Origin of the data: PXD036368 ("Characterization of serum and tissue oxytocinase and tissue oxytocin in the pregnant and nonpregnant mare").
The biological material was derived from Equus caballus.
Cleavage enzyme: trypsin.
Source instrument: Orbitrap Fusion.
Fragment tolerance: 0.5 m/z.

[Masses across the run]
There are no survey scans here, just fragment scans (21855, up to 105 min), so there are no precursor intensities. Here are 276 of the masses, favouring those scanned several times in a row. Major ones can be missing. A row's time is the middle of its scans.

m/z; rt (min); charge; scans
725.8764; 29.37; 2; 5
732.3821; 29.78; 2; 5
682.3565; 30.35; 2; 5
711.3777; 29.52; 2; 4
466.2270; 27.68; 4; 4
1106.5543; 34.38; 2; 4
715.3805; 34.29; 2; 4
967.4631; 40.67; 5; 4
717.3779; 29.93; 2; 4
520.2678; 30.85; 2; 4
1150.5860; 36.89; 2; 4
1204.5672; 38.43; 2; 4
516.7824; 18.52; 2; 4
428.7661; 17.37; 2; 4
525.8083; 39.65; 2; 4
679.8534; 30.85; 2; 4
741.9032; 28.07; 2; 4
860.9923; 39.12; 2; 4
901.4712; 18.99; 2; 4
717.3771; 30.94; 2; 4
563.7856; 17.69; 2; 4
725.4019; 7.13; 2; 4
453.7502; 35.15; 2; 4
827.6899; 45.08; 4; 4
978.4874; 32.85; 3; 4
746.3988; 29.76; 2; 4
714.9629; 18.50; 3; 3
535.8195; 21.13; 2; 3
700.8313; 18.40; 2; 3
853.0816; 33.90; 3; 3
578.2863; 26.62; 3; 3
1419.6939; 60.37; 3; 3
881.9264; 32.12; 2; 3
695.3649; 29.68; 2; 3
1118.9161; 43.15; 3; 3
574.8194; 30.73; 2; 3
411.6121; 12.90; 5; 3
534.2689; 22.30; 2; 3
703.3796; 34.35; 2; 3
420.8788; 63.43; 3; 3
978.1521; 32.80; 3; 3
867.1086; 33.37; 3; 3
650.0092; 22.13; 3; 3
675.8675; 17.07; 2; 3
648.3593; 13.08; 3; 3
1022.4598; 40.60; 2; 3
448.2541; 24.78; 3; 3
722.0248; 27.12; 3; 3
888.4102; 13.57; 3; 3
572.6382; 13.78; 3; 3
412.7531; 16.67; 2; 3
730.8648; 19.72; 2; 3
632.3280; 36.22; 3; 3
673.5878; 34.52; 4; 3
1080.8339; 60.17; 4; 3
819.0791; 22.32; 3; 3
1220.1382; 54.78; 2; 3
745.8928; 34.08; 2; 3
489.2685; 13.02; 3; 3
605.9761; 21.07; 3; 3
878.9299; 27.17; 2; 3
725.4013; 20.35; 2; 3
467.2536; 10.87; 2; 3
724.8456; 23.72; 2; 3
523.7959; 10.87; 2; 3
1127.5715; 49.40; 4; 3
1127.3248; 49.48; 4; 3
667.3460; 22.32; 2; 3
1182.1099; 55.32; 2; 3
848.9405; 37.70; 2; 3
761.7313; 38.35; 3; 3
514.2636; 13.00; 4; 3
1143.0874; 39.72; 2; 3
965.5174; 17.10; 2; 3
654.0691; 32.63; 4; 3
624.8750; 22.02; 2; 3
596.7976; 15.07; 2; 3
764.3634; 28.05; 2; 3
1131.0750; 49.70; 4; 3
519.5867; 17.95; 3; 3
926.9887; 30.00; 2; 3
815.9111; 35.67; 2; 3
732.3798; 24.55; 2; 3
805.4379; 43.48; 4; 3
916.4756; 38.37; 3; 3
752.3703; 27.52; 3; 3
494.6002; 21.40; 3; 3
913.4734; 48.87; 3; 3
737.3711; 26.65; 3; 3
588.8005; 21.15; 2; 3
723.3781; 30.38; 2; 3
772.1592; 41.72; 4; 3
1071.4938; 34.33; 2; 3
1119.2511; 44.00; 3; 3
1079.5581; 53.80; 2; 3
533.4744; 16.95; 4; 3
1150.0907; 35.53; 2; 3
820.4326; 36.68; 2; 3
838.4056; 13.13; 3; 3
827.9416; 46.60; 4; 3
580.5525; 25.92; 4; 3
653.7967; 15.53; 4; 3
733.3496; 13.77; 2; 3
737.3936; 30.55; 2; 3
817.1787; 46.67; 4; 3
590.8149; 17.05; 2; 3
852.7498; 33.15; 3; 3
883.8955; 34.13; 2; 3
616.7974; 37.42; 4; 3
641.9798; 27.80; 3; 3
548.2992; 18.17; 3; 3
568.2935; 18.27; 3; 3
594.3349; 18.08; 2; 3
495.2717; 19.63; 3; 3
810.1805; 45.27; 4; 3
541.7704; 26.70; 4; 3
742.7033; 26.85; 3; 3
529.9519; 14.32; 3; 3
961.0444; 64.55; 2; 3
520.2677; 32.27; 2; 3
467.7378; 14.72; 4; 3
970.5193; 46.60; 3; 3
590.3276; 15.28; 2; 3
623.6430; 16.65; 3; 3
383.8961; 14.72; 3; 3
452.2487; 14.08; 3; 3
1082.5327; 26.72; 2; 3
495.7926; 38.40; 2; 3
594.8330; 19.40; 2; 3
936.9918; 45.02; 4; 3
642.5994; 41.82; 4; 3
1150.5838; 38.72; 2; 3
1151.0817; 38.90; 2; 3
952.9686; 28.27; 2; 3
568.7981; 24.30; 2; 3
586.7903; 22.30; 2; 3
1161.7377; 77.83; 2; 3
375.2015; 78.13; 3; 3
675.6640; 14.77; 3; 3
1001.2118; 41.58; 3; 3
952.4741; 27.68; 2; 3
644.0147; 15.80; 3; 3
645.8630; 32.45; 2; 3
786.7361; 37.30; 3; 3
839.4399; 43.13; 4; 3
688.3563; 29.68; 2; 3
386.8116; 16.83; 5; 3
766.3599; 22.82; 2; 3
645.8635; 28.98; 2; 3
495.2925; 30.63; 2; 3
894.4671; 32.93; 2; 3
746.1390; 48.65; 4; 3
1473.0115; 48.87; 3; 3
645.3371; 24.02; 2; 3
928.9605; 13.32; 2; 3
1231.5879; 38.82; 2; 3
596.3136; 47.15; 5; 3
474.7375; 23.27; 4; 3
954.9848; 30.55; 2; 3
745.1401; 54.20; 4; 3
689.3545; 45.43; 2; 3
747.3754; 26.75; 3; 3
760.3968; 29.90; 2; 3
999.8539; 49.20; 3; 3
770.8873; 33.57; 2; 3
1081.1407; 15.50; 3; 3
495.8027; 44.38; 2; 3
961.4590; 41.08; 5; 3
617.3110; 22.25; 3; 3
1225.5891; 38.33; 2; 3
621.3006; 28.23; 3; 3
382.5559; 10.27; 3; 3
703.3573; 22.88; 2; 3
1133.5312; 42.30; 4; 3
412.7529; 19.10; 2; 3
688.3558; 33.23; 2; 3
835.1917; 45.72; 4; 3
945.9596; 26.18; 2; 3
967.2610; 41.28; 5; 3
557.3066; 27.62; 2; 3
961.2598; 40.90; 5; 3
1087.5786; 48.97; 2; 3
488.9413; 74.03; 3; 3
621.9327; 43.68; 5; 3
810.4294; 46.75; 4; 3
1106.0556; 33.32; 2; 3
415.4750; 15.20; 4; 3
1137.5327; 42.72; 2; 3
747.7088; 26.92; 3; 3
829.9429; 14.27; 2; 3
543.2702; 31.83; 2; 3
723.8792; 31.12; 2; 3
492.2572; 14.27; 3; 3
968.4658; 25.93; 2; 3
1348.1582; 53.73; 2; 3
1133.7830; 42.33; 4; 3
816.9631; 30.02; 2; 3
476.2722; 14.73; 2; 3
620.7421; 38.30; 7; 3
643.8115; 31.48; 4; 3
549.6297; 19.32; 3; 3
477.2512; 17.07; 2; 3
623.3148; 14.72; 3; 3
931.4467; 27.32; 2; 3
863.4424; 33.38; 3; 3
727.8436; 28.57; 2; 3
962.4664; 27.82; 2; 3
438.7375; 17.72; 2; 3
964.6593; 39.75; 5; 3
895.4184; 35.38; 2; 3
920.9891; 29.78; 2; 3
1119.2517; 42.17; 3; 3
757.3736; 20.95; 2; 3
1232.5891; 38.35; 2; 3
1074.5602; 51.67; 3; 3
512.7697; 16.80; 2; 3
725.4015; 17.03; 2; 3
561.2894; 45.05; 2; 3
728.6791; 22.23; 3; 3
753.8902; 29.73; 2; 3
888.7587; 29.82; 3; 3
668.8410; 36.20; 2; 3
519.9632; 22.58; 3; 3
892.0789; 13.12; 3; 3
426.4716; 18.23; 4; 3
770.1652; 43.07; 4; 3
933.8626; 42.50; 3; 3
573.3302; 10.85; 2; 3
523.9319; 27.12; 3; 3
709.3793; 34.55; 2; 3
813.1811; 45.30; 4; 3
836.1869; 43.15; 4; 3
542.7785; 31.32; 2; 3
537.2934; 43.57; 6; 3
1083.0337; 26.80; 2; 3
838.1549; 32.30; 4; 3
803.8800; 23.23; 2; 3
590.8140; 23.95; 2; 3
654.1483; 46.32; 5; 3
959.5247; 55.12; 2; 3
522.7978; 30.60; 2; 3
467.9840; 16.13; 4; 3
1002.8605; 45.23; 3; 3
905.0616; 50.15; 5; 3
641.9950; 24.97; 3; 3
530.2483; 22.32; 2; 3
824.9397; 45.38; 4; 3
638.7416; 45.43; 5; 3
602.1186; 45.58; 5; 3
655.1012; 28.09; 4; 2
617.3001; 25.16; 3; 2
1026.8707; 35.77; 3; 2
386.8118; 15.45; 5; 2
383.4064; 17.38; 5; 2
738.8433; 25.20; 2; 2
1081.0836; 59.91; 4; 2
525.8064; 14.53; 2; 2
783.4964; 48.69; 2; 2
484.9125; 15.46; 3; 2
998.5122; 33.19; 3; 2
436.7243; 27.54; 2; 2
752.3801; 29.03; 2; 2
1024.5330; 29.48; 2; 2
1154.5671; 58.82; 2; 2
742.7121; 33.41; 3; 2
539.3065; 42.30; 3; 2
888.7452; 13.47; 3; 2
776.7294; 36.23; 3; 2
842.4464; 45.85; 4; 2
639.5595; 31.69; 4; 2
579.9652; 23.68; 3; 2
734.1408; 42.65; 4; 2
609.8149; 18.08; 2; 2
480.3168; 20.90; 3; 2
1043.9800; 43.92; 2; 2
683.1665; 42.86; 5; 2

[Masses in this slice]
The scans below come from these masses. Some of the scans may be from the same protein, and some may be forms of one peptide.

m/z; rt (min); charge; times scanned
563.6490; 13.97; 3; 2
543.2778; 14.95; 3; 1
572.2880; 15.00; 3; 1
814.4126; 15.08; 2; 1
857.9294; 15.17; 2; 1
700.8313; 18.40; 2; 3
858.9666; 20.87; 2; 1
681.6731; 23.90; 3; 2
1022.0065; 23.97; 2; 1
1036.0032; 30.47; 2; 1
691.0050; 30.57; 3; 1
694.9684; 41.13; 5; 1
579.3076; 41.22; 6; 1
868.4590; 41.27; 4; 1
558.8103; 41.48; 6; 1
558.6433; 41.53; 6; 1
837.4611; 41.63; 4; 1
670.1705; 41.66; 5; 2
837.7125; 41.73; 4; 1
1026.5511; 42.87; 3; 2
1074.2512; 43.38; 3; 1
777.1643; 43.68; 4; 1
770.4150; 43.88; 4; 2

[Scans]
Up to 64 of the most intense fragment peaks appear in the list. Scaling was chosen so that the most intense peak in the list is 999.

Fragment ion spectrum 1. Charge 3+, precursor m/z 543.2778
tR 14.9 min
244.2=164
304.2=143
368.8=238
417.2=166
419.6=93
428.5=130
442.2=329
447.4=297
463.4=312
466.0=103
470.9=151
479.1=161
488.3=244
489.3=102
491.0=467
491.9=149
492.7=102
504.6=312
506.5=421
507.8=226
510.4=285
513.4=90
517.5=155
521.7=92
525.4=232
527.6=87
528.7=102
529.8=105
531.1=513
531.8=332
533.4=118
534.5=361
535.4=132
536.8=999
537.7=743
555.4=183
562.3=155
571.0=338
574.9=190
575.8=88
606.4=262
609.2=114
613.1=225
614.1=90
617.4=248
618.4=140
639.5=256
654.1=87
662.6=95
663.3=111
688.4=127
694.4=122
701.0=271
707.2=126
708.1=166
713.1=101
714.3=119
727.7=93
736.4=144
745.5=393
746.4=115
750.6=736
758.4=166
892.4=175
Peptide: KVGGHAGEFGAEALER [99%]
Protein: a variant or close relative of Hemoglobin subunit alpha (HBA, P01958)
Identified fragments:
- y2, 304.2
- b8²⁺, 368.8
- y3, 417.2
- b9²⁺, 442.2
- b10²⁺, 470.9
- y4, 488.3
- y4+i, 489.3
- b11²⁺, 506.5
- b12²⁺, 571.0
- b13²⁺, 606.4
- y5, 617.4
- y6, 688.4
- y14²⁺, 701.0
- b15²⁺, 727.7
- b8, 736.4
- y7, 745.5
- y7+i, 746.4
- y15²⁺, 750.6
- y8, 892.4

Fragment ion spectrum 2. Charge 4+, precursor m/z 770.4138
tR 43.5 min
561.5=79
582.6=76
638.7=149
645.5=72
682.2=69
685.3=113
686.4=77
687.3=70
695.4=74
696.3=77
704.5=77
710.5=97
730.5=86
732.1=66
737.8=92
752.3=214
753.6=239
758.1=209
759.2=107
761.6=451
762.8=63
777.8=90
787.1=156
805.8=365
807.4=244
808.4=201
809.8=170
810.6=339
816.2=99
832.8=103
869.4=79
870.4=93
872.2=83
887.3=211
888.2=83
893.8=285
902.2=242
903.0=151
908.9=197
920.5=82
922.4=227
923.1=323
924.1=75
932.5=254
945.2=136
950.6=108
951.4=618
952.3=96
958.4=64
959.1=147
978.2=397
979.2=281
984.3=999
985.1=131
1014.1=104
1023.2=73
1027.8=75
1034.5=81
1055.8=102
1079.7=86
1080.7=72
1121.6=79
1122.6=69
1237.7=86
Peptide: KVGDALTLAVGHLDDLPGALSNLSDLHAHK isolated at M+1 [85%]; else another sequence or form [15%]
Protein: Hemoglobin subunit alpha (HBA, P01958) (or a close relative)
Identified fragments:
- y10²⁺, 561.5
- b13²⁺, 638.7
- b7, 685.3
- y14²⁺, 730.5
- b15²⁺, 753.6
- y15²⁺ or b24³⁺, 787.1
- y7, 807.4
- b16²⁺, 809.8
- b9, 869.4
- b18²⁺, 887.3
- y17²⁺, 902.2
- y8, 920.5
- b19²⁺, 922.4
- b10-H2O, 950.6
- y18²⁺, 958.4
- y29³⁺, 984.3
- y9, 1034.5
- y20²⁺, 1055.8
- b22²⁺, 1079.7
- y10, 1121.6
- y10+i, 1122.6

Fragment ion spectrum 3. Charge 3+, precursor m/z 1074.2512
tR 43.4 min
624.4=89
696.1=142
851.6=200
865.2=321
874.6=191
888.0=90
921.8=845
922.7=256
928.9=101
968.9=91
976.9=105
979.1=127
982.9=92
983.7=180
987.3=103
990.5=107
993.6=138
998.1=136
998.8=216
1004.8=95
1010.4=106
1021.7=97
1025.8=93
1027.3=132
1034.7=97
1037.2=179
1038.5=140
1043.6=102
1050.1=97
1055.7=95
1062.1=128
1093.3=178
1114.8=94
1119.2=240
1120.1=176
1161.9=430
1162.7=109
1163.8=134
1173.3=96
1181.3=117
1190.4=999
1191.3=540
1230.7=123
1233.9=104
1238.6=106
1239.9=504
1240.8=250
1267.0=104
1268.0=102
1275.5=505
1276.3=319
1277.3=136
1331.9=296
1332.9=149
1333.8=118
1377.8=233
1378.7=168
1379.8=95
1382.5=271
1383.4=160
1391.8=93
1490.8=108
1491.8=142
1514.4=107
Peptide: VGDALTLAVGHLDDLPGALSNLSDLHAHKLR isolated at M+2 [90%]
Protein: Hemoglobin subunit alpha (HBA, P01958) (or a close relative)
Identified fragments:
- y5, 624.4
- y12²⁺, 696.1
- y16²⁺, 865.2
- y7, 874.6
- y17²⁺, 921.8
- y18²⁺, 979.1
- b11 or y30-H2O³⁺, 1034.7
- y20²⁺, 1093.3
- y21²⁺, 1161.9
- b24²⁺, 1173.3
- y22²⁺, 1190.4
- y23²⁺, 1239.9
- y24²⁺, 1275.5
- y25²⁺, 1331.9
- b14, 1377.8
- b14+i, 1378.7
- y26²⁺, 1382.5
- b15, 1490.8

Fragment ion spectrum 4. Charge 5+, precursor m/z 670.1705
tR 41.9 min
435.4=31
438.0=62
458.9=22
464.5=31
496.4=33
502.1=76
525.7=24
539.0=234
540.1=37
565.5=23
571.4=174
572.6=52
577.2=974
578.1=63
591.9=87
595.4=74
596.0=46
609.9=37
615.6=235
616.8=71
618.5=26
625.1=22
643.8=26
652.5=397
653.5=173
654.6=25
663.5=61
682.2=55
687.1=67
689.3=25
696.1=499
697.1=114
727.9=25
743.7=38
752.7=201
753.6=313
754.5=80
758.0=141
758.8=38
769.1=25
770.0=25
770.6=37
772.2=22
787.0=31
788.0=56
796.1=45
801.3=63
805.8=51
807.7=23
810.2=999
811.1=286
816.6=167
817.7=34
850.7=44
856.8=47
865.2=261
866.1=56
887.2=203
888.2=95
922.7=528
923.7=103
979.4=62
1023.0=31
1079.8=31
Peptide: KVGDALTLAVGHLDDLPGALSNLSDLHAHKLR [90%]
Protein: Hemoglobin subunit alpha (HBA, P01958) (or a close relative)
Identified fragments:
- y9²⁺, 539.0
- y16³⁺, 577.2
- b18³⁺, 591.9
- b19³⁺, 615.6
- y11²⁺, 652.5
- b14²⁺ or y12²⁺, 696.1
- y13²⁺, 752.7
- b15²⁺, 753.6
- b23³⁺, 758.0
- b16²⁺, 810.2
- y15²⁺, 816.6
- y16²⁺, 865.2
- b18²⁺, 887.2
- b19²⁺, 922.7

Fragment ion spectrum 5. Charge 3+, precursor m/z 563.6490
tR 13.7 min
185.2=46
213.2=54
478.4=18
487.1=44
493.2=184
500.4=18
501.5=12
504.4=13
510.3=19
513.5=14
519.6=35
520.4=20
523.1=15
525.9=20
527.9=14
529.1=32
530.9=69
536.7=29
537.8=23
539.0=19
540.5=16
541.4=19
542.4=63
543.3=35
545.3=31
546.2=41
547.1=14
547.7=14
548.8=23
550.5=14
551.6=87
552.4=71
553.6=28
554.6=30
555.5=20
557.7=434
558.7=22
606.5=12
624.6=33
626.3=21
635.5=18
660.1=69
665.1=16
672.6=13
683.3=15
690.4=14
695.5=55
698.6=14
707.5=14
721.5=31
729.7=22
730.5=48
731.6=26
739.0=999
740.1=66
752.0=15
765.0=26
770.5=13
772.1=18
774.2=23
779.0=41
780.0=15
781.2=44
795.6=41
Peptide: VLSAADKTNVKAAWSK [99%]
Protein: Hemoglobin subunit alpha (HBA, P01958) (or a close relative)
Identified fragments:
- a2, 185.2
- b2, 213.2
- y14³⁺, 493.2
- y5-NH3, 545.3
- precursor-H2O³⁺, 557.7
- y13²⁺, 695.5
- y14²⁺, 739.0
- y15²⁺, 795.6

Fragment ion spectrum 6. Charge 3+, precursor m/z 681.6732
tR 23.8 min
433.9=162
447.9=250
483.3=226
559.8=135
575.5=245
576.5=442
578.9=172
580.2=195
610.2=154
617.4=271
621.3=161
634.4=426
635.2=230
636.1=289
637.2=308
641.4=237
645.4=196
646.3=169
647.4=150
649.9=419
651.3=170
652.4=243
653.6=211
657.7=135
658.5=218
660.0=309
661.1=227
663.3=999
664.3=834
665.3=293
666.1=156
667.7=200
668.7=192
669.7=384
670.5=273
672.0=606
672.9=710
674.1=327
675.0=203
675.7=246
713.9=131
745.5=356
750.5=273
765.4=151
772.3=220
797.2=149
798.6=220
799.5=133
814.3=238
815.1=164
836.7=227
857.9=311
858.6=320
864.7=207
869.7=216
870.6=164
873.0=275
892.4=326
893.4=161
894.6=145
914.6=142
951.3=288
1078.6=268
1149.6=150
Against scan 1, the neutral mass is about 415.19 Da heavier. The peaks in common include that scan's y5, y7, y8 and y15²⁺. Shifted by that mass, divided by the ion's charge: that scan's b8²⁺ to 576.5 (b12²⁺ here), b9²⁺ to 649.9 (b13²⁺ here), b11²⁺ to 713.9 (b15²⁺ here).
Peptide: AAWSKVGGHAGEFGAEALER [99%]
Protein: a variant or close relative of Hemoglobin subunit alpha (HBA, P01958)
Identified fragments:
- b9²⁺, 447.9
- b10²⁺, 483.3
- y11²⁺, 575.5
- b12²⁺, 576.5
- y5, 617.4
- y18³⁺, 634.4
- b13²⁺, 649.9
- b15²⁺, 713.9
- y7, 745.5
- y15²⁺, 750.5
- b17²⁺ or y16²⁺, 814.3
- y17²⁺, 857.9
- y8, 892.4
- y8+i, 893.4
- y18²⁺, 951.3
- y10, 1078.6
- y11, 1149.6

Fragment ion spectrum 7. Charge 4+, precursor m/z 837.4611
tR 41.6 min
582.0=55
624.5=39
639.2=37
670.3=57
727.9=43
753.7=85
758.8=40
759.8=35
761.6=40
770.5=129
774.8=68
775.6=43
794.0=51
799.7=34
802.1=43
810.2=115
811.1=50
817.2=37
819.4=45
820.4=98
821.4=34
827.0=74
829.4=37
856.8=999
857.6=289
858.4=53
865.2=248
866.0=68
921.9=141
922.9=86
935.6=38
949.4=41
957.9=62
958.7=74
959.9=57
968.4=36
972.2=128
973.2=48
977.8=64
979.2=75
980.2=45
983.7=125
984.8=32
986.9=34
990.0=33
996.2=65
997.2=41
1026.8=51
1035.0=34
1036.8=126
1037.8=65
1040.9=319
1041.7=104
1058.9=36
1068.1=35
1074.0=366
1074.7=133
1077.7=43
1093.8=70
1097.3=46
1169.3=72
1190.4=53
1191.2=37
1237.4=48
Same neutral mass as scan 4, at another charge and at about the same time. The peaks in common include that scan's b15²⁺, b16²⁺ and y16²⁺.
Peptide: KVGDALTLAVGHLDDLPGALSNLSDLHAHKLR [99%]
Protein: Hemoglobin subunit alpha (HBA, P01958) (or a close relative)
Identified fragments:
- y5, 624.5
- b15²⁺, 753.7
- y6, 761.6
- a8, 770.5
- b16²⁺, 810.2
- y16²⁺, 865.2
- y17²⁺ or y26³⁺, 921.9
- y19²⁺, 1036.8
- y30³⁺, 1040.9
- y31³⁺, 1074.0

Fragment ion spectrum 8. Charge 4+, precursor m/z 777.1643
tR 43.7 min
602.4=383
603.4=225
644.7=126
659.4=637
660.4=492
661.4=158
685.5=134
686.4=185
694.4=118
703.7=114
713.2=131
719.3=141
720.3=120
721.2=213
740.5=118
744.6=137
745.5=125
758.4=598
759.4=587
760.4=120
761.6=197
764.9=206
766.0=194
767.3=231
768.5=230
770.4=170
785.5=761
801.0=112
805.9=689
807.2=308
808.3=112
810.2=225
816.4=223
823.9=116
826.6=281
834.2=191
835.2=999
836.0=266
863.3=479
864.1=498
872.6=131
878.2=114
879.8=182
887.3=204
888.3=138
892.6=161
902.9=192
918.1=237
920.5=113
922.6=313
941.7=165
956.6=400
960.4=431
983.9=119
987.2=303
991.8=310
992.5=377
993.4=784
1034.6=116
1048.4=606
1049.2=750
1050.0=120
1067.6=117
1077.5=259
Peptide: K(fo)VGDALTLAVGHLDDLPGALSNLSDLHAHK [25%]; else KVGDALT(fo)LAVGHLDDLPGALSNLSDLHAHK [20%]; else KVGDALTLAVGHLDDLPGALS(fo)NLSDLHAHK [20%]; else KVGDALTLAVGHLDDLPGALSNLS(fo)DLHAHK [15%]; else another sequence or form [20%]
The peaks do not settle the modification site.
Protein: Hemoglobin subunit alpha (HBA, P01958) (or a close relative), if the peptide is right
Identified fragments, taking the likeliest candidate:
- b7, 713.2
- y7, 807.2
- y7+i, 808.3
- b16²⁺, 823.9
- y8, 920.5
- b20²⁺, 993.4
- y9, 1034.6

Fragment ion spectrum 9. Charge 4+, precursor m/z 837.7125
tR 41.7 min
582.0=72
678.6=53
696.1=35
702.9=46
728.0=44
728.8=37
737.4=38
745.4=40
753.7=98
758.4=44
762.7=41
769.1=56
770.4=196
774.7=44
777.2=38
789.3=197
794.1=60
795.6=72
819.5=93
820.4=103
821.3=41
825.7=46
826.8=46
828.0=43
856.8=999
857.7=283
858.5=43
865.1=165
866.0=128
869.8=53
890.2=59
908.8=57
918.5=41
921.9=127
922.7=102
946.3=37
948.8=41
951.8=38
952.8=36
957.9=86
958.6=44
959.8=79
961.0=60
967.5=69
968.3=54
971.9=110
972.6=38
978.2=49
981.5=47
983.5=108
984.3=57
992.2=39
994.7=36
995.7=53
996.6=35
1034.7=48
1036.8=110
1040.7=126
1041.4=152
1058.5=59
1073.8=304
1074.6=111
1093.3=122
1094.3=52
Peptide: KVGDALTLAVGHLDDLPGALSNLSDLHAHKLR isolated at M+1 [98%]
Protein: Hemoglobin subunit alpha (HBA, P01958) (or a close relative)
Identified fragments:
- b15²⁺, 753.7
- a8, 770.4
- y16²⁺, 865.1
- y17²⁺ or y26³⁺, 921.9
- y28³⁺, 983.5
- y19²⁺, 1036.8
- y30³⁺, 1040.7
- y31³⁺, 1073.8
- y20²⁺, 1093.3

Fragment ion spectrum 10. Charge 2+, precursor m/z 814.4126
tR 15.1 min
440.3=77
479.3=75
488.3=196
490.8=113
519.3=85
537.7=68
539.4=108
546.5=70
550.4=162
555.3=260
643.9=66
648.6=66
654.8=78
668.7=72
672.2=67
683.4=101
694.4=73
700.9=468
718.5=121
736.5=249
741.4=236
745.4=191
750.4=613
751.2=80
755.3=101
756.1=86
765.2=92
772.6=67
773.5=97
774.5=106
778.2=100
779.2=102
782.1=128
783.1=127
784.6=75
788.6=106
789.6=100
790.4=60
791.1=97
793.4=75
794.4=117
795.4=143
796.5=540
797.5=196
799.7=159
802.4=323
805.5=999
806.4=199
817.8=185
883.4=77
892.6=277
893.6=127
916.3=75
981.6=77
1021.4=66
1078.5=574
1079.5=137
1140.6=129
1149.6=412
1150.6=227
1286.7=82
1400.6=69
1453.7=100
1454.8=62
Same neutral mass as scan 1, at another charge and at about the same time. Recurring here: scan 1's b8, y4, y7, y8, y14²⁺ and y15²⁺.
Peptide: KVGGHAGEFGAEALER [99%]
Protein: a variant or close relative of Hemoglobin subunit alpha (HBA, P01958)
Identified fragments:
- b5, 479.3
- y4, 488.3
- b6, 550.4
- y12²⁺, 643.9
- y14²⁺, 700.9
- b8, 736.5
- y15-H2O²⁺, 741.4
- y7, 745.4
- y15²⁺, 750.4
- precursor-H2O²⁺, 805.5
- b9, 883.4
- y8, 892.6
- y8+i, 893.6
- y10, 1078.5
- y10+i, 1079.5
- b12, 1140.6
- y11, 1149.6
- y11+i, 1150.6
- y12, 1286.7
- y14, 1400.6
- b15, 1453.7
- b15+i, 1454.8

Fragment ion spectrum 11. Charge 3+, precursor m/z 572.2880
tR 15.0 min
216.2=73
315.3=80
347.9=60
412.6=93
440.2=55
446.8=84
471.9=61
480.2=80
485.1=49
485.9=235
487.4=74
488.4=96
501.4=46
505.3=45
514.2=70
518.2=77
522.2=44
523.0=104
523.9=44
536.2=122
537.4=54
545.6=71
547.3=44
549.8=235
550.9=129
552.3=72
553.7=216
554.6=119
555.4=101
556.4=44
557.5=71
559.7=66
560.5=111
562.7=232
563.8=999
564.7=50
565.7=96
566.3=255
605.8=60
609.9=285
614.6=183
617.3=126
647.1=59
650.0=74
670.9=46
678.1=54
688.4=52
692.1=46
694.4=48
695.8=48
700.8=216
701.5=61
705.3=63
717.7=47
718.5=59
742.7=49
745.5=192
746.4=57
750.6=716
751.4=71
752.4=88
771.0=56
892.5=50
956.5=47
Compared with scan 1, this peptide measures about 87.03 Da heavier. The peaks in common include that scan's y4, y5, y6, y7, y8, y14²⁺ and y15²⁺. Shifted by that mass, divided by the ion's charge: scan 1's b8²⁺ to 412.6 (b9²⁺ here), b9²⁺ to 485.9 (b10²⁺ here), b11²⁺ to 549.8 (b12²⁺ here), b12²⁺ to 614.6 (b13²⁺ here), b13²⁺ to 650.0 (b14²⁺ here).
Peptide: SKVGGHAGEFGAEALER [99%]
Protein: a variant or close relative of Hemoglobin subunit alpha (HBA, P01958)
Identified fragments:
- b2, 216.2
- b3, 315.3
- b8²⁺, 347.9
- b9²⁺, 412.6
- y8²⁺, 446.8
- b10²⁺, 485.9
- y4, 488.4
- b12²⁺, 549.8
- b6, 566.3
- b13²⁺, 614.6
- y5, 617.3
- b14²⁺, 650.0
- y6, 688.4
- b8, 694.4
- y14²⁺, 700.8
- y7, 745.5
- y7+i, 746.4
- y15²⁺, 750.6
- b16²⁺, 771.0
- y8, 892.5

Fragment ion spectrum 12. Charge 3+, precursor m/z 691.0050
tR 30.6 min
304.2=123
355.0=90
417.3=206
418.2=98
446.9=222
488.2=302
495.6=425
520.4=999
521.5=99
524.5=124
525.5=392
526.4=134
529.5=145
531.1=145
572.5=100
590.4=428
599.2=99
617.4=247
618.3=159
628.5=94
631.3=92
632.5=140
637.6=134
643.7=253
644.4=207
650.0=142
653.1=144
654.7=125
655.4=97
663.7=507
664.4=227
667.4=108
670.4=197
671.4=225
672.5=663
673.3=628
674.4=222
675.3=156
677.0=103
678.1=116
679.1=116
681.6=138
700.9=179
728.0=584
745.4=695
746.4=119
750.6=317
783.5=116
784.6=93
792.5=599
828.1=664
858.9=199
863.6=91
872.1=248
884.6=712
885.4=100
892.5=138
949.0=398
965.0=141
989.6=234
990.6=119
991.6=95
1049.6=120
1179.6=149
Against scan 6, this peptide measures about 28.00 Da heavier. The peaks in common include that scan's y5, y7, y8 and y15²⁺. Moved by the same mass, divided by the ion's charge: that scan's b12²⁺ to 590.4, b15²⁺ to 728.0, y17²⁺ to 872.1, y18²⁺ to 965.0.
Peptide: AAWSK(fo)VGGHAGEFGAEALER [70%]; else AAWS(fo)KVGGHAGEFGAEALER [20%]
The peaks do not settle the modification site.
Protein: a variant or close relative of Hemoglobin subunit alpha (HBA, P01958)
Identified fragments, taking the likeliest candidate:
- y2, 304.2
- y3, 417.3
- y8²⁺, 446.9
- y4, 488.2
- b12²⁺, 590.4
- y5, 617.4
- y12²⁺ or y18³⁺, 643.7
- y6-H2O, 670.4
- b6, 671.4
- y13²⁺, 672.5
- y14²⁺, 700.9
- b15²⁺, 728.0
- y7, 745.4
- y7+i, 746.4
- y15²⁺, 750.6
- b16-H2O²⁺, 783.5
- b16²⁺, 792.5
- b17²⁺, 828.1
- y17²⁺, 872.1
- b18²⁺, 884.6
- y8, 892.5
- b19²⁺, 949.0
- y18²⁺, 965.0
- b12, 1179.6

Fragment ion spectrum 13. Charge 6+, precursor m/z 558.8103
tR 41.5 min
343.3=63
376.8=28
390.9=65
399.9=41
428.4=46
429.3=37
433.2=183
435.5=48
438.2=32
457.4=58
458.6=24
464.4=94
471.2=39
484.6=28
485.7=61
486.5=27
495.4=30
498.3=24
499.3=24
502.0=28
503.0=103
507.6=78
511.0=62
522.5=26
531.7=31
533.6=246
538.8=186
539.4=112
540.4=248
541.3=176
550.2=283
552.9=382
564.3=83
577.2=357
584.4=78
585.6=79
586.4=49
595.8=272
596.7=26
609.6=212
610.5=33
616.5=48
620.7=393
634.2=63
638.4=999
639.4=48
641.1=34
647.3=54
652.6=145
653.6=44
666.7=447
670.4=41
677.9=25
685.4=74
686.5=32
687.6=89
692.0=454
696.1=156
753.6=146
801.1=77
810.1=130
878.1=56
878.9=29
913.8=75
Peptide: KVGDALTLAVGHLDDLPGALSNLSDLHAHKLR isolated at M+1 [98%]
Protein: Hemoglobin subunit alpha (HBA, P01958) (or a close relative)
Identified fragments:
- b5, 471.2
- y9²⁺, 538.8
- b16³⁺, 540.4
- y16³⁺, 577.2
- b6, 584.4
- b13²⁺, 638.4
- y11²⁺, 652.6
- b7, 685.4
- b7+i, 686.5
- b14²⁺ or y12²⁺, 696.1
- b15²⁺, 753.6
- b16²⁺, 810.1

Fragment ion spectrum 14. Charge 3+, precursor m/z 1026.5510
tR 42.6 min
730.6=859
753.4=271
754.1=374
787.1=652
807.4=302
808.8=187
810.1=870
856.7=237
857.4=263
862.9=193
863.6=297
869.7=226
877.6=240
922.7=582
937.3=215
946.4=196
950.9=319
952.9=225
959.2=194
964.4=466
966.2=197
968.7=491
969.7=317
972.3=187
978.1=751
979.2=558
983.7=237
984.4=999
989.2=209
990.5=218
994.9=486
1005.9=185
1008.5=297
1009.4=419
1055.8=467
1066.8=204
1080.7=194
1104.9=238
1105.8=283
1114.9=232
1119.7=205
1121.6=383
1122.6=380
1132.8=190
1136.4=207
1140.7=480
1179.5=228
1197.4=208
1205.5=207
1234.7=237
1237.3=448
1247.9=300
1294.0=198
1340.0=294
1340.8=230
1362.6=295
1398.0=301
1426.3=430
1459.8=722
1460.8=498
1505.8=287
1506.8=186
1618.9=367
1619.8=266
Against scan 7, the neutral mass is about 269.18 Da lighter. Shared peaks include scan 7's b15²⁺ and b16²⁺. Moved by the same mass, divided by the ion's charge: that scan's y16²⁺ to 730.6 (y14²⁺ here), y30³⁺ to 950.9 (y28³⁺ here).
Peptide: KVGDALTLAVGHLDDLPGALSNLSDLHAHK [99%]
Protein: Hemoglobin subunit alpha (HBA, P01958) (or a close relative)
Identified fragments:
- y14²⁺, 730.6
- b15²⁺, 753.4
- y15²⁺, 787.1
- y7, 807.4
- b16²⁺, 810.1
- b19²⁺, 922.7
- y28³⁺, 950.9
- b10, 968.7
- b10+i, 969.7
- y20²⁺, 1055.8
- y10, 1121.6
- b23²⁺, 1136.4
- y22²⁺, 1140.7
- b24²⁺, 1179.5
- y23²⁺, 1197.4
- y11, 1234.7
- b25²⁺, 1237.3
- y24²⁺, 1247.9
- b26²⁺, 1294.0
- y26²⁺, 1340.0
- y13 or b27²⁺, 1362.6
- b28²⁺, 1398.0
- y14, 1459.8
- y14+i, 1460.8
- b15, 1505.8
- b15+i, 1506.8
- b16, 1618.9
- b16+i, 1619.8

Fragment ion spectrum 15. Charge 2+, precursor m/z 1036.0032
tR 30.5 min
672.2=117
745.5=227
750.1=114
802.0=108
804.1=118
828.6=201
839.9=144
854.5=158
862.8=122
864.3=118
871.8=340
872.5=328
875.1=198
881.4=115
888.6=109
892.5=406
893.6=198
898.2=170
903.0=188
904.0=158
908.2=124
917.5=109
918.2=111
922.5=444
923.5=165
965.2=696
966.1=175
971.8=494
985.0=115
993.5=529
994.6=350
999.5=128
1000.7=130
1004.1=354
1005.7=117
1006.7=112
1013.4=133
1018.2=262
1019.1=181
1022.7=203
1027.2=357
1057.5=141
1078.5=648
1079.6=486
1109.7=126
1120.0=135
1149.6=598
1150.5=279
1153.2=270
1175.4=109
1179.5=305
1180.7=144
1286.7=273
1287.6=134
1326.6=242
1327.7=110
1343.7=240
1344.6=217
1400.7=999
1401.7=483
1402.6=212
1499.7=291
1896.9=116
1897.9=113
Against scan 6, this peptide measures about 27.99 Da heavier. Shared peaks include scan 6's y7, y8, y10 and y11. Shifted by that mass, divided by the ion's charge: scan 6's y17²⁺ to 871.8, y18²⁺ to 965.2.
Peptide: AAWSK(fo)VGGHAGEFGAEALER [60%]; else AAWS(fo)KVGGHAGEFGAEALER [25%]
The peaks do not settle the modification site.
Protein: a variant or close relative of Hemoglobin subunit alpha (HBA, P01958)
Identified fragments, taking the likeliest candidate:
- y7, 745.5
- y16²⁺, 828.6
- y17²⁺, 871.8
- y8, 892.5
- y8+i, 893.6
- b9, 922.5
- b9+i, 923.5
- y18²⁺, 965.2
- b10, 993.5
- b10+i, 994.6
- y19²⁺, 1000.7
- precursor-H2O²⁺, 1027.2
- y10, 1078.5
- y10+i, 1079.6
- y11, 1149.6
- y11+i, 1150.5
- b12, 1179.5
- y12, 1286.7
- y12+i, 1287.6
- b13, 1326.6
- b13+i, 1327.7
- y13, 1343.7
- y13+i, 1344.6
- y14, 1400.7
- y14+i, 1401.7
- y15, 1499.7
- b19, 1896.9
- b19+i, 1897.9

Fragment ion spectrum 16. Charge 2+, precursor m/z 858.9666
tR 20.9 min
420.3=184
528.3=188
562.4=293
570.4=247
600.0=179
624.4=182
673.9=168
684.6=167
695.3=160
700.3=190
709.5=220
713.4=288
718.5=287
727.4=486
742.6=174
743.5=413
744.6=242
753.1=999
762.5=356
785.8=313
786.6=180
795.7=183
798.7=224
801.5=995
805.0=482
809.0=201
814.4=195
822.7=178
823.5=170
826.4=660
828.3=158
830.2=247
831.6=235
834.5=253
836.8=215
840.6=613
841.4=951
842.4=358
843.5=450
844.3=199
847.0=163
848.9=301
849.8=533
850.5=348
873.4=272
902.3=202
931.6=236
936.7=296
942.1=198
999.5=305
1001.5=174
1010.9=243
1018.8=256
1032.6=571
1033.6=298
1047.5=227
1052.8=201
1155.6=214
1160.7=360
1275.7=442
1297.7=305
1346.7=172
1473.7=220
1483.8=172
Peptide: VLSAADKTNVK(fo)AAWSK [90%]
Protein: Hemoglobin subunit alpha (HBA, P01958) (or a close relative)
Identified fragments:
- y3, 420.3
- y5, 562.4
- y12²⁺, 673.9
- y13²⁺, 709.5
- y6, 718.5
- b14²⁺, 742.6
- y14²⁺, 753.1
- b8, 786.6
- precursor-H2O²⁺, 849.8
- y8, 931.6
- b10, 999.5
- y9, 1032.6
- y9+i, 1033.6
- b11, 1155.6
- y10, 1160.7
- y11, 1275.7
- b13, 1297.7
- y12, 1346.7
- b14, 1483.8

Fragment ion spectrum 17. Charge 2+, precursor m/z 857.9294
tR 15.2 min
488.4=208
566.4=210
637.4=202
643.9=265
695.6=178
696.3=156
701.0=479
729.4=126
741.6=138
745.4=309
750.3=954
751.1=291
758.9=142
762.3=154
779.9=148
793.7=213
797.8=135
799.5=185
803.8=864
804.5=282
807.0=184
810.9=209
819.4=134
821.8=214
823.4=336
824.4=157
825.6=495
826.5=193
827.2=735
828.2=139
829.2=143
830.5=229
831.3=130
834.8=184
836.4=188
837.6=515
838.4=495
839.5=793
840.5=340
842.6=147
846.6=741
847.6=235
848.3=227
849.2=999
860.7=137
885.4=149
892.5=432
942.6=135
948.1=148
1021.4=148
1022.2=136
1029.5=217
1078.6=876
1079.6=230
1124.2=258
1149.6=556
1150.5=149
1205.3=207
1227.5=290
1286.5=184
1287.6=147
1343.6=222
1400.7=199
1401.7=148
Same neutral mass as scan 11, in a different charge state and at about the same time. Recurring here: scan 11's b6, y4, y7, y8, y14²⁺ and y15²⁺.
Peptide: SKVGGHAGEFGAEALER [99%]
Protein: a variant or close relative of Hemoglobin subunit alpha (HBA, P01958)
Identified fragments:
- y4, 488.4
- b6, 566.4
- b7, 637.4
- y12²⁺, 643.9
- y14²⁺, 701.0
- y7, 745.4
- y15²⁺, 750.3
- b9, 823.4
- b9+i, 824.4
- precursor-H2O²⁺, 849.2
- y8, 892.5
- y9, 1021.4
- y10, 1078.6
- y10+i, 1079.6
- y11, 1149.6
- y11+i, 1150.5
- b13, 1227.5
- y12, 1286.5
- y12+i, 1287.6
- y13, 1343.6
- y14, 1400.7
- y14+i, 1401.7

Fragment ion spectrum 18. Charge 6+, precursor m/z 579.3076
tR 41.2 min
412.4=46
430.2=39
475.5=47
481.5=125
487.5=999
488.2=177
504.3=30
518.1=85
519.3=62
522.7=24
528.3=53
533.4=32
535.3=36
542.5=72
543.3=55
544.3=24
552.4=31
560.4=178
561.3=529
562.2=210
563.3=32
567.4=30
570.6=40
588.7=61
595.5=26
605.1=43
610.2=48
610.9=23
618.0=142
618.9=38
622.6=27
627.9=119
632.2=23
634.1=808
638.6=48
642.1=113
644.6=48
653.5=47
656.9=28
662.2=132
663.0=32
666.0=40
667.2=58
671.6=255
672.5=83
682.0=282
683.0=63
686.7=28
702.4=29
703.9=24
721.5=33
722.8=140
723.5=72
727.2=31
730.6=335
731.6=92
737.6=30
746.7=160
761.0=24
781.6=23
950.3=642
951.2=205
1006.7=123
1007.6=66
Compared with scan 14, the neutral mass is about 393.17 Da heavier. The peaks in common include scan 14's y14²⁺. Shifted by that mass, divided by the ion's charge: scan 14's b15²⁺ to 950.3 (b19²⁺ here), b16²⁺ to 1006.7 (b20²⁺ here).
Peptide: AHGQKVGDALTLAVGHLDDLPGALSNLSDLHAHK [90%]
Protein: a variant or close relative of Hemoglobin subunit alpha (HBA, P01958)
Identified fragments:
- b5-H2O, 504.3
- y9²⁺, 518.1
- y10²⁺, 561.3
- y11²⁺, 618.0
- b19³⁺, 634.1
- b20³⁺, 671.6
- y6-H2O, 702.4
- b22³⁺, 722.8
- y14²⁺, 730.6
- b23³⁺, 746.7
- b19²⁺, 950.3
- b20²⁺, 1006.7

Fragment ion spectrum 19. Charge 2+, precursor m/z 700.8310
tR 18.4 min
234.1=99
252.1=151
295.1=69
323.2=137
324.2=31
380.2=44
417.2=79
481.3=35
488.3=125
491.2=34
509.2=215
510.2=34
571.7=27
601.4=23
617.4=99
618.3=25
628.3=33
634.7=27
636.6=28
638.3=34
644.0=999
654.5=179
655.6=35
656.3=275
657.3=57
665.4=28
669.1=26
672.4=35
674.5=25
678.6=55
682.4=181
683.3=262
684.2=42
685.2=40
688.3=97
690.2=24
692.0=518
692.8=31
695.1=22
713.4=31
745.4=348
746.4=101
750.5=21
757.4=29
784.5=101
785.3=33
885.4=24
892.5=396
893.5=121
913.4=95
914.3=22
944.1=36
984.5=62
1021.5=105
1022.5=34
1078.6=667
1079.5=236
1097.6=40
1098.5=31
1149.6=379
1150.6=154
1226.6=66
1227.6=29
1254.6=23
Compared with scan 10, this peptide measures about 227.16 Da lighter. Shared peaks include that scan's y4, y7, y8, y10, y11 and y12²⁺. Moved by the same mass: scan 10's b5 to 252.1 (b3 here), b6 to 323.2 (b4 here), b8 to 509.2 (b6 here), b9 to 656.3 (b7 here), b12 to 913.4 (b10 here).
Peptide: GGHAGEFGAEALER [99%]
Protein: a variant or close relative of Hemoglobin subunit alpha (HBA, P01958)
Identified fragments:
- b3-H2O, 234.1
- b3, 252.1
- a4, 295.1
- b4, 323.2
- b5, 380.2
- y3, 417.2
- a6, 481.3
- y4, 488.3
- b6-H2O, 491.2
- b6, 509.2
- b6+i, 510.2
- y5, 617.4
- y5+i, 618.3
- a7, 628.3
- b7-H2O, 638.3
- y12²⁺, 644.0
- b7, 656.3
- b7+i, 657.3
- y13²⁺, 672.4
- y6, 688.3
- precursor-H2O²⁺, 692.0
- b8, 713.4
- y7, 745.4
- y7+i, 746.4
- b9, 784.5
- b9+i, 785.3
- a10, 885.4
- y8, 892.5
- y8+i, 893.5
- b10, 913.4
- b10+i, 914.3
- b11, 984.5
- y9, 1021.5
- y9+i, 1022.5
- y10, 1078.6
- b12, 1097.6
- b12+i, 1098.5
- y11, 1149.6
- y11+i, 1150.6
- b13, 1226.6
- b13+i, 1227.6

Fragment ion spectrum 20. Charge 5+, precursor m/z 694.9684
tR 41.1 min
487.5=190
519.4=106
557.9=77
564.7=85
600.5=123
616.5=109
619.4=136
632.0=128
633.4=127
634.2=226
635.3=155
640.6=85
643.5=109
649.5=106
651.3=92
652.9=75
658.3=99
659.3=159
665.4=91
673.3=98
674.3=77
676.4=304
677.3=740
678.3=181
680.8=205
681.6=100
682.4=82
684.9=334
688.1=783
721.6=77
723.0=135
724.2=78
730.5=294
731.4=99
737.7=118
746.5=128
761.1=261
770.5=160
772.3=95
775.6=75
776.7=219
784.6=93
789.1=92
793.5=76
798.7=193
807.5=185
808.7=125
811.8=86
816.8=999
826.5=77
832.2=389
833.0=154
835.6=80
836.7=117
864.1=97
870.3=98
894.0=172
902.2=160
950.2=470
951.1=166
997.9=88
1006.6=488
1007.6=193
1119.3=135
Against scan 14, this peptide measures about 393.17 Da heavier. The peaks in common include scan 14's y7. Moved by the same mass, divided by the ion's charge: scan 14's b15²⁺ to 950.2 (b19²⁺ here), b16²⁺ to 1006.6 (b20²⁺ here), b19²⁺ to 1119.3 (b23²⁺ here).
Peptide: AHGQKVGDALTLAVGHLDDLPGALSNLSDLHAHK [99%]
Protein: a variant or close relative of Hemoglobin subunit alpha (HBA, P01958)
Identified fragments:
- b13²⁺, 632.0
- b8, 793.5
- y7, 807.5
- y7+i, 808.7
- y24³⁺, 832.2
- y17²⁺, 902.2
- b19²⁺, 950.2
- b20²⁺, 1006.6
- b23²⁺, 1119.3

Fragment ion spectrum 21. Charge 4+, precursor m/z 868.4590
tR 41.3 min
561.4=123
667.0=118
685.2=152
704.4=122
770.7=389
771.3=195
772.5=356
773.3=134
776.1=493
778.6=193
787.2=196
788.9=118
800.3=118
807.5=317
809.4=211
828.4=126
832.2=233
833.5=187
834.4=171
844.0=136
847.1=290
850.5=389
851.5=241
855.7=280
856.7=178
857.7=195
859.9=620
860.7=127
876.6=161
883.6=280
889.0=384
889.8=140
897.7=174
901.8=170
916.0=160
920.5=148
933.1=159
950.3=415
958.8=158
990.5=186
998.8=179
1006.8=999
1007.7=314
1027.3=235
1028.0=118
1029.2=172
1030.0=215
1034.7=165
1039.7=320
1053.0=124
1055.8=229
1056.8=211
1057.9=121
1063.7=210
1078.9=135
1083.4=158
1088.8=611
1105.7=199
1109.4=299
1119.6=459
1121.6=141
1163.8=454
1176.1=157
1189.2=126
Same neutral mass as scan 20, at another charge and at about the same time. Recurring here: that scan's b19²⁺, b20²⁺, b23²⁺ and y7.
Peptide: AHGQKVGDALTLAVGHLDDLPGALSNLSDLHAHK [99%]
Protein: a variant or close relative of Hemoglobin subunit alpha (HBA, P01958)
Identified fragments:
- y7, 807.5
- b27³⁺, 889.0
- y8, 920.5
- b19²⁺, 950.3
- y18²⁺, 958.8
- b20²⁺, 1006.8
- y19²⁺, 1027.3
- y9, 1034.7
- b31³⁺, 1039.7
- y20²⁺, 1055.8
- b23²⁺, 1119.6
- y10, 1121.6

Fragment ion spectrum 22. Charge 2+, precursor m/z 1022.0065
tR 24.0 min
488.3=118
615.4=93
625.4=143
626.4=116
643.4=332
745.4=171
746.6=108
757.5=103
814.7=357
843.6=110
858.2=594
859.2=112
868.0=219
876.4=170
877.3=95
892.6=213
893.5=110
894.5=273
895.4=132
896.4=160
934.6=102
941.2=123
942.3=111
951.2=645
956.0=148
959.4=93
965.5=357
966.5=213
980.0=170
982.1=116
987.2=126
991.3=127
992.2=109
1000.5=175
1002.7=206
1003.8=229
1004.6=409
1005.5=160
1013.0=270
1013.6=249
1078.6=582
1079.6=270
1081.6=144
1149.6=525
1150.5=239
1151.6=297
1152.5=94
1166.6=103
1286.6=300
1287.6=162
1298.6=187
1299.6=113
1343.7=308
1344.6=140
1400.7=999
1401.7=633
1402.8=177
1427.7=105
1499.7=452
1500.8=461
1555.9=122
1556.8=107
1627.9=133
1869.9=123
The same neutral mass as scan 6, at another charge and at about the same time. Recurring here: that scan's y7, y8, y10, y11, y17²⁺ and y18²⁺.
Peptide: AAWSKVGGHAGEFGAEALER [99%]
Protein: a variant or close relative of Hemoglobin subunit alpha (HBA, P01958)
Identified fragments:
- y4, 488.3
- a6, 615.4
- b6-H2O, 625.4
- b6, 643.4
- y7, 745.4
- y7+i, 746.6
- b8, 757.5
- y16²⁺, 814.7
- y17²⁺, 858.2
- b9-H2O, 876.4
- b9-H2O+i, 877.3
- y8, 892.6
- y8+i, 893.5
- b9, 894.5
- b9+i, 895.4
- y18²⁺, 951.2
- b10, 965.5
- b10+i, 966.5
- precursor-H2O²⁺, 1013.0
- y10, 1078.6
- y10+i, 1079.6
- y11, 1149.6
- y11+i, 1150.5
- b12, 1151.6
- b12+i, 1152.5
- y12, 1286.6
- y12+i, 1287.6
- b13, 1298.6
- b13+i, 1299.6
- y13, 1343.7
- y13+i, 1344.6
- y14, 1400.7
- y14+i, 1401.7
- y15, 1499.7
- y15+i, 1500.8
- b16, 1555.9
- b16+i, 1556.8
- y16, 1627.9

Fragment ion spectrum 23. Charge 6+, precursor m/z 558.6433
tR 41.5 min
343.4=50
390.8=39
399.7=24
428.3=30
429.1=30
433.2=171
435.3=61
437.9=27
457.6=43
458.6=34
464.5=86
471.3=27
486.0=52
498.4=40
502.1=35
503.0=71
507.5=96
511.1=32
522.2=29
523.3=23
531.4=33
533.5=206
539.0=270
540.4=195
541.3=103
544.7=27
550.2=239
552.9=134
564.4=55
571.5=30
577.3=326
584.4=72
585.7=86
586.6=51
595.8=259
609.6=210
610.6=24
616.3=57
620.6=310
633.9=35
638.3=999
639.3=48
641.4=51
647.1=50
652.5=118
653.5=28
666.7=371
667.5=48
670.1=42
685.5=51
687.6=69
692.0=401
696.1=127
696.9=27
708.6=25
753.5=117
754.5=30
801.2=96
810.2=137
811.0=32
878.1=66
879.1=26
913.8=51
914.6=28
The same neutral mass as scan 4, at another charge and at about the same time. The peaks in common include scan 4's b15²⁺, b16²⁺, y9²⁺, y11²⁺ and y16³⁺.
Peptide: KVGDALTLAVGHLDDLPGALSNLSDLHAHKLR [90%]
Protein: Hemoglobin subunit alpha (HBA, P01958) (or a close relative)
Identified fragments:
- b5, 471.3
- y9²⁺, 539.0
- b16³⁺, 540.4
- y16³⁺, 577.3
- b6, 584.4
- b13²⁺, 638.3
- y11²⁺, 652.5
- b7, 685.5
- b14²⁺ or y12²⁺, 696.1
- b15²⁺, 753.5
- b16-H2O²⁺, 801.2
- b16²⁺, 810.2

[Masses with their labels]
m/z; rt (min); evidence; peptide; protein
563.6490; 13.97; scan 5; VLSAADKTNVKAAWSK; HBA (or a close relative)
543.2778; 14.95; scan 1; KVGGHAGEFGAEALER; a variant or close relative of HBA
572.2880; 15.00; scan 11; SKVGGHAGEFGAEALER; a variant or close relative of HBA
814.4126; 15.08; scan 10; KVGGHAGEFGAEALER; a variant or close relative of HBA
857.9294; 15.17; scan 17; SKVGGHAGEFGAEALER; a variant or close relative of HBA
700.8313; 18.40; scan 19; GGHAGEFGAEALER; a variant or close relative of HBA
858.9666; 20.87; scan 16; VLSAADKTNVK(fo)AAWSK; HBA (or a close relative)
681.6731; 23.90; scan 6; AAWSKVGGHAGEFGAEALER; a variant or close relative of HBA
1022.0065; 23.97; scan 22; AAWSKVGGHAGEFGAEALER; a variant or close relative of HBA
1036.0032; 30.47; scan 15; AAWSK(fo)VGGHAGEFGAEALER (site uncertain); a variant or close relative of HBA
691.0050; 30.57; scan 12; AAWSK(fo)VGGHAGEFGAEALER (site uncertain); a variant or close relative of HBA
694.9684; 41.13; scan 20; AHGQKVGDALTLAVGHLDDLPGALSNLSDLHAHK; a variant or close relative of HBA
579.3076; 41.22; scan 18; AHGQKVGDALTLAVGHLDDLPGALSNLSDLHAHK; a variant or close relative of HBA
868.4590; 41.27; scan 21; AHGQKVGDALTLAVGHLDDLPGALSNLSDLHAHK; a variant or close relative of HBA
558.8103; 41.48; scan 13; KVGDALTLAVGHLDDLPGALSNLSDLHAHKLR isolated at M+1; HBA (or a close relative)
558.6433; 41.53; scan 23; KVGDALTLAVGHLDDLPGALSNLSDLHAHKLR; HBA (or a close relative)
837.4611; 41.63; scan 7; KVGDALTLAVGHLDDLPGALSNLSDLHAHKLR; HBA (or a close relative)
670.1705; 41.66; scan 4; KVGDALTLAVGHLDDLPGALSNLSDLHAHKLR; HBA (or a close relative)
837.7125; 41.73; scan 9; KVGDALTLAVGHLDDLPGALSNLSDLHAHKLR isolated at M+1; HBA (or a close relative)
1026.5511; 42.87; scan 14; KVGDALTLAVGHLDDLPGALSNLSDLHAHK; HBA (or a close relative)
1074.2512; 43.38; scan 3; VGDALTLAVGHLDDLPGALSNLSDLHAHKLR isolated at M+2; HBA (or a close relative)
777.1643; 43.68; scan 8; K(fo)VGDALTLAVGHLDDLPGALSNLSDLHAHK (only a guess); HBA (or a close relative), if the peptide is right
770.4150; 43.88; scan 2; KVGDALTLAVGHLDDLPGALSNLSDLHAHK isolated at M+1; HBA (or a close relative)

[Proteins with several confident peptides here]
- Scans 1, 2, 3, 4, 5, 6, 7, 9, 10, 11, 12, 13, 14, 15, 16, 17, 18, 19, 20, 21, 22 and 23: 9 peptides of Hemoglobin subunit alpha (HBA, P01958) or of its close relatives. Scan 8 may belong here too.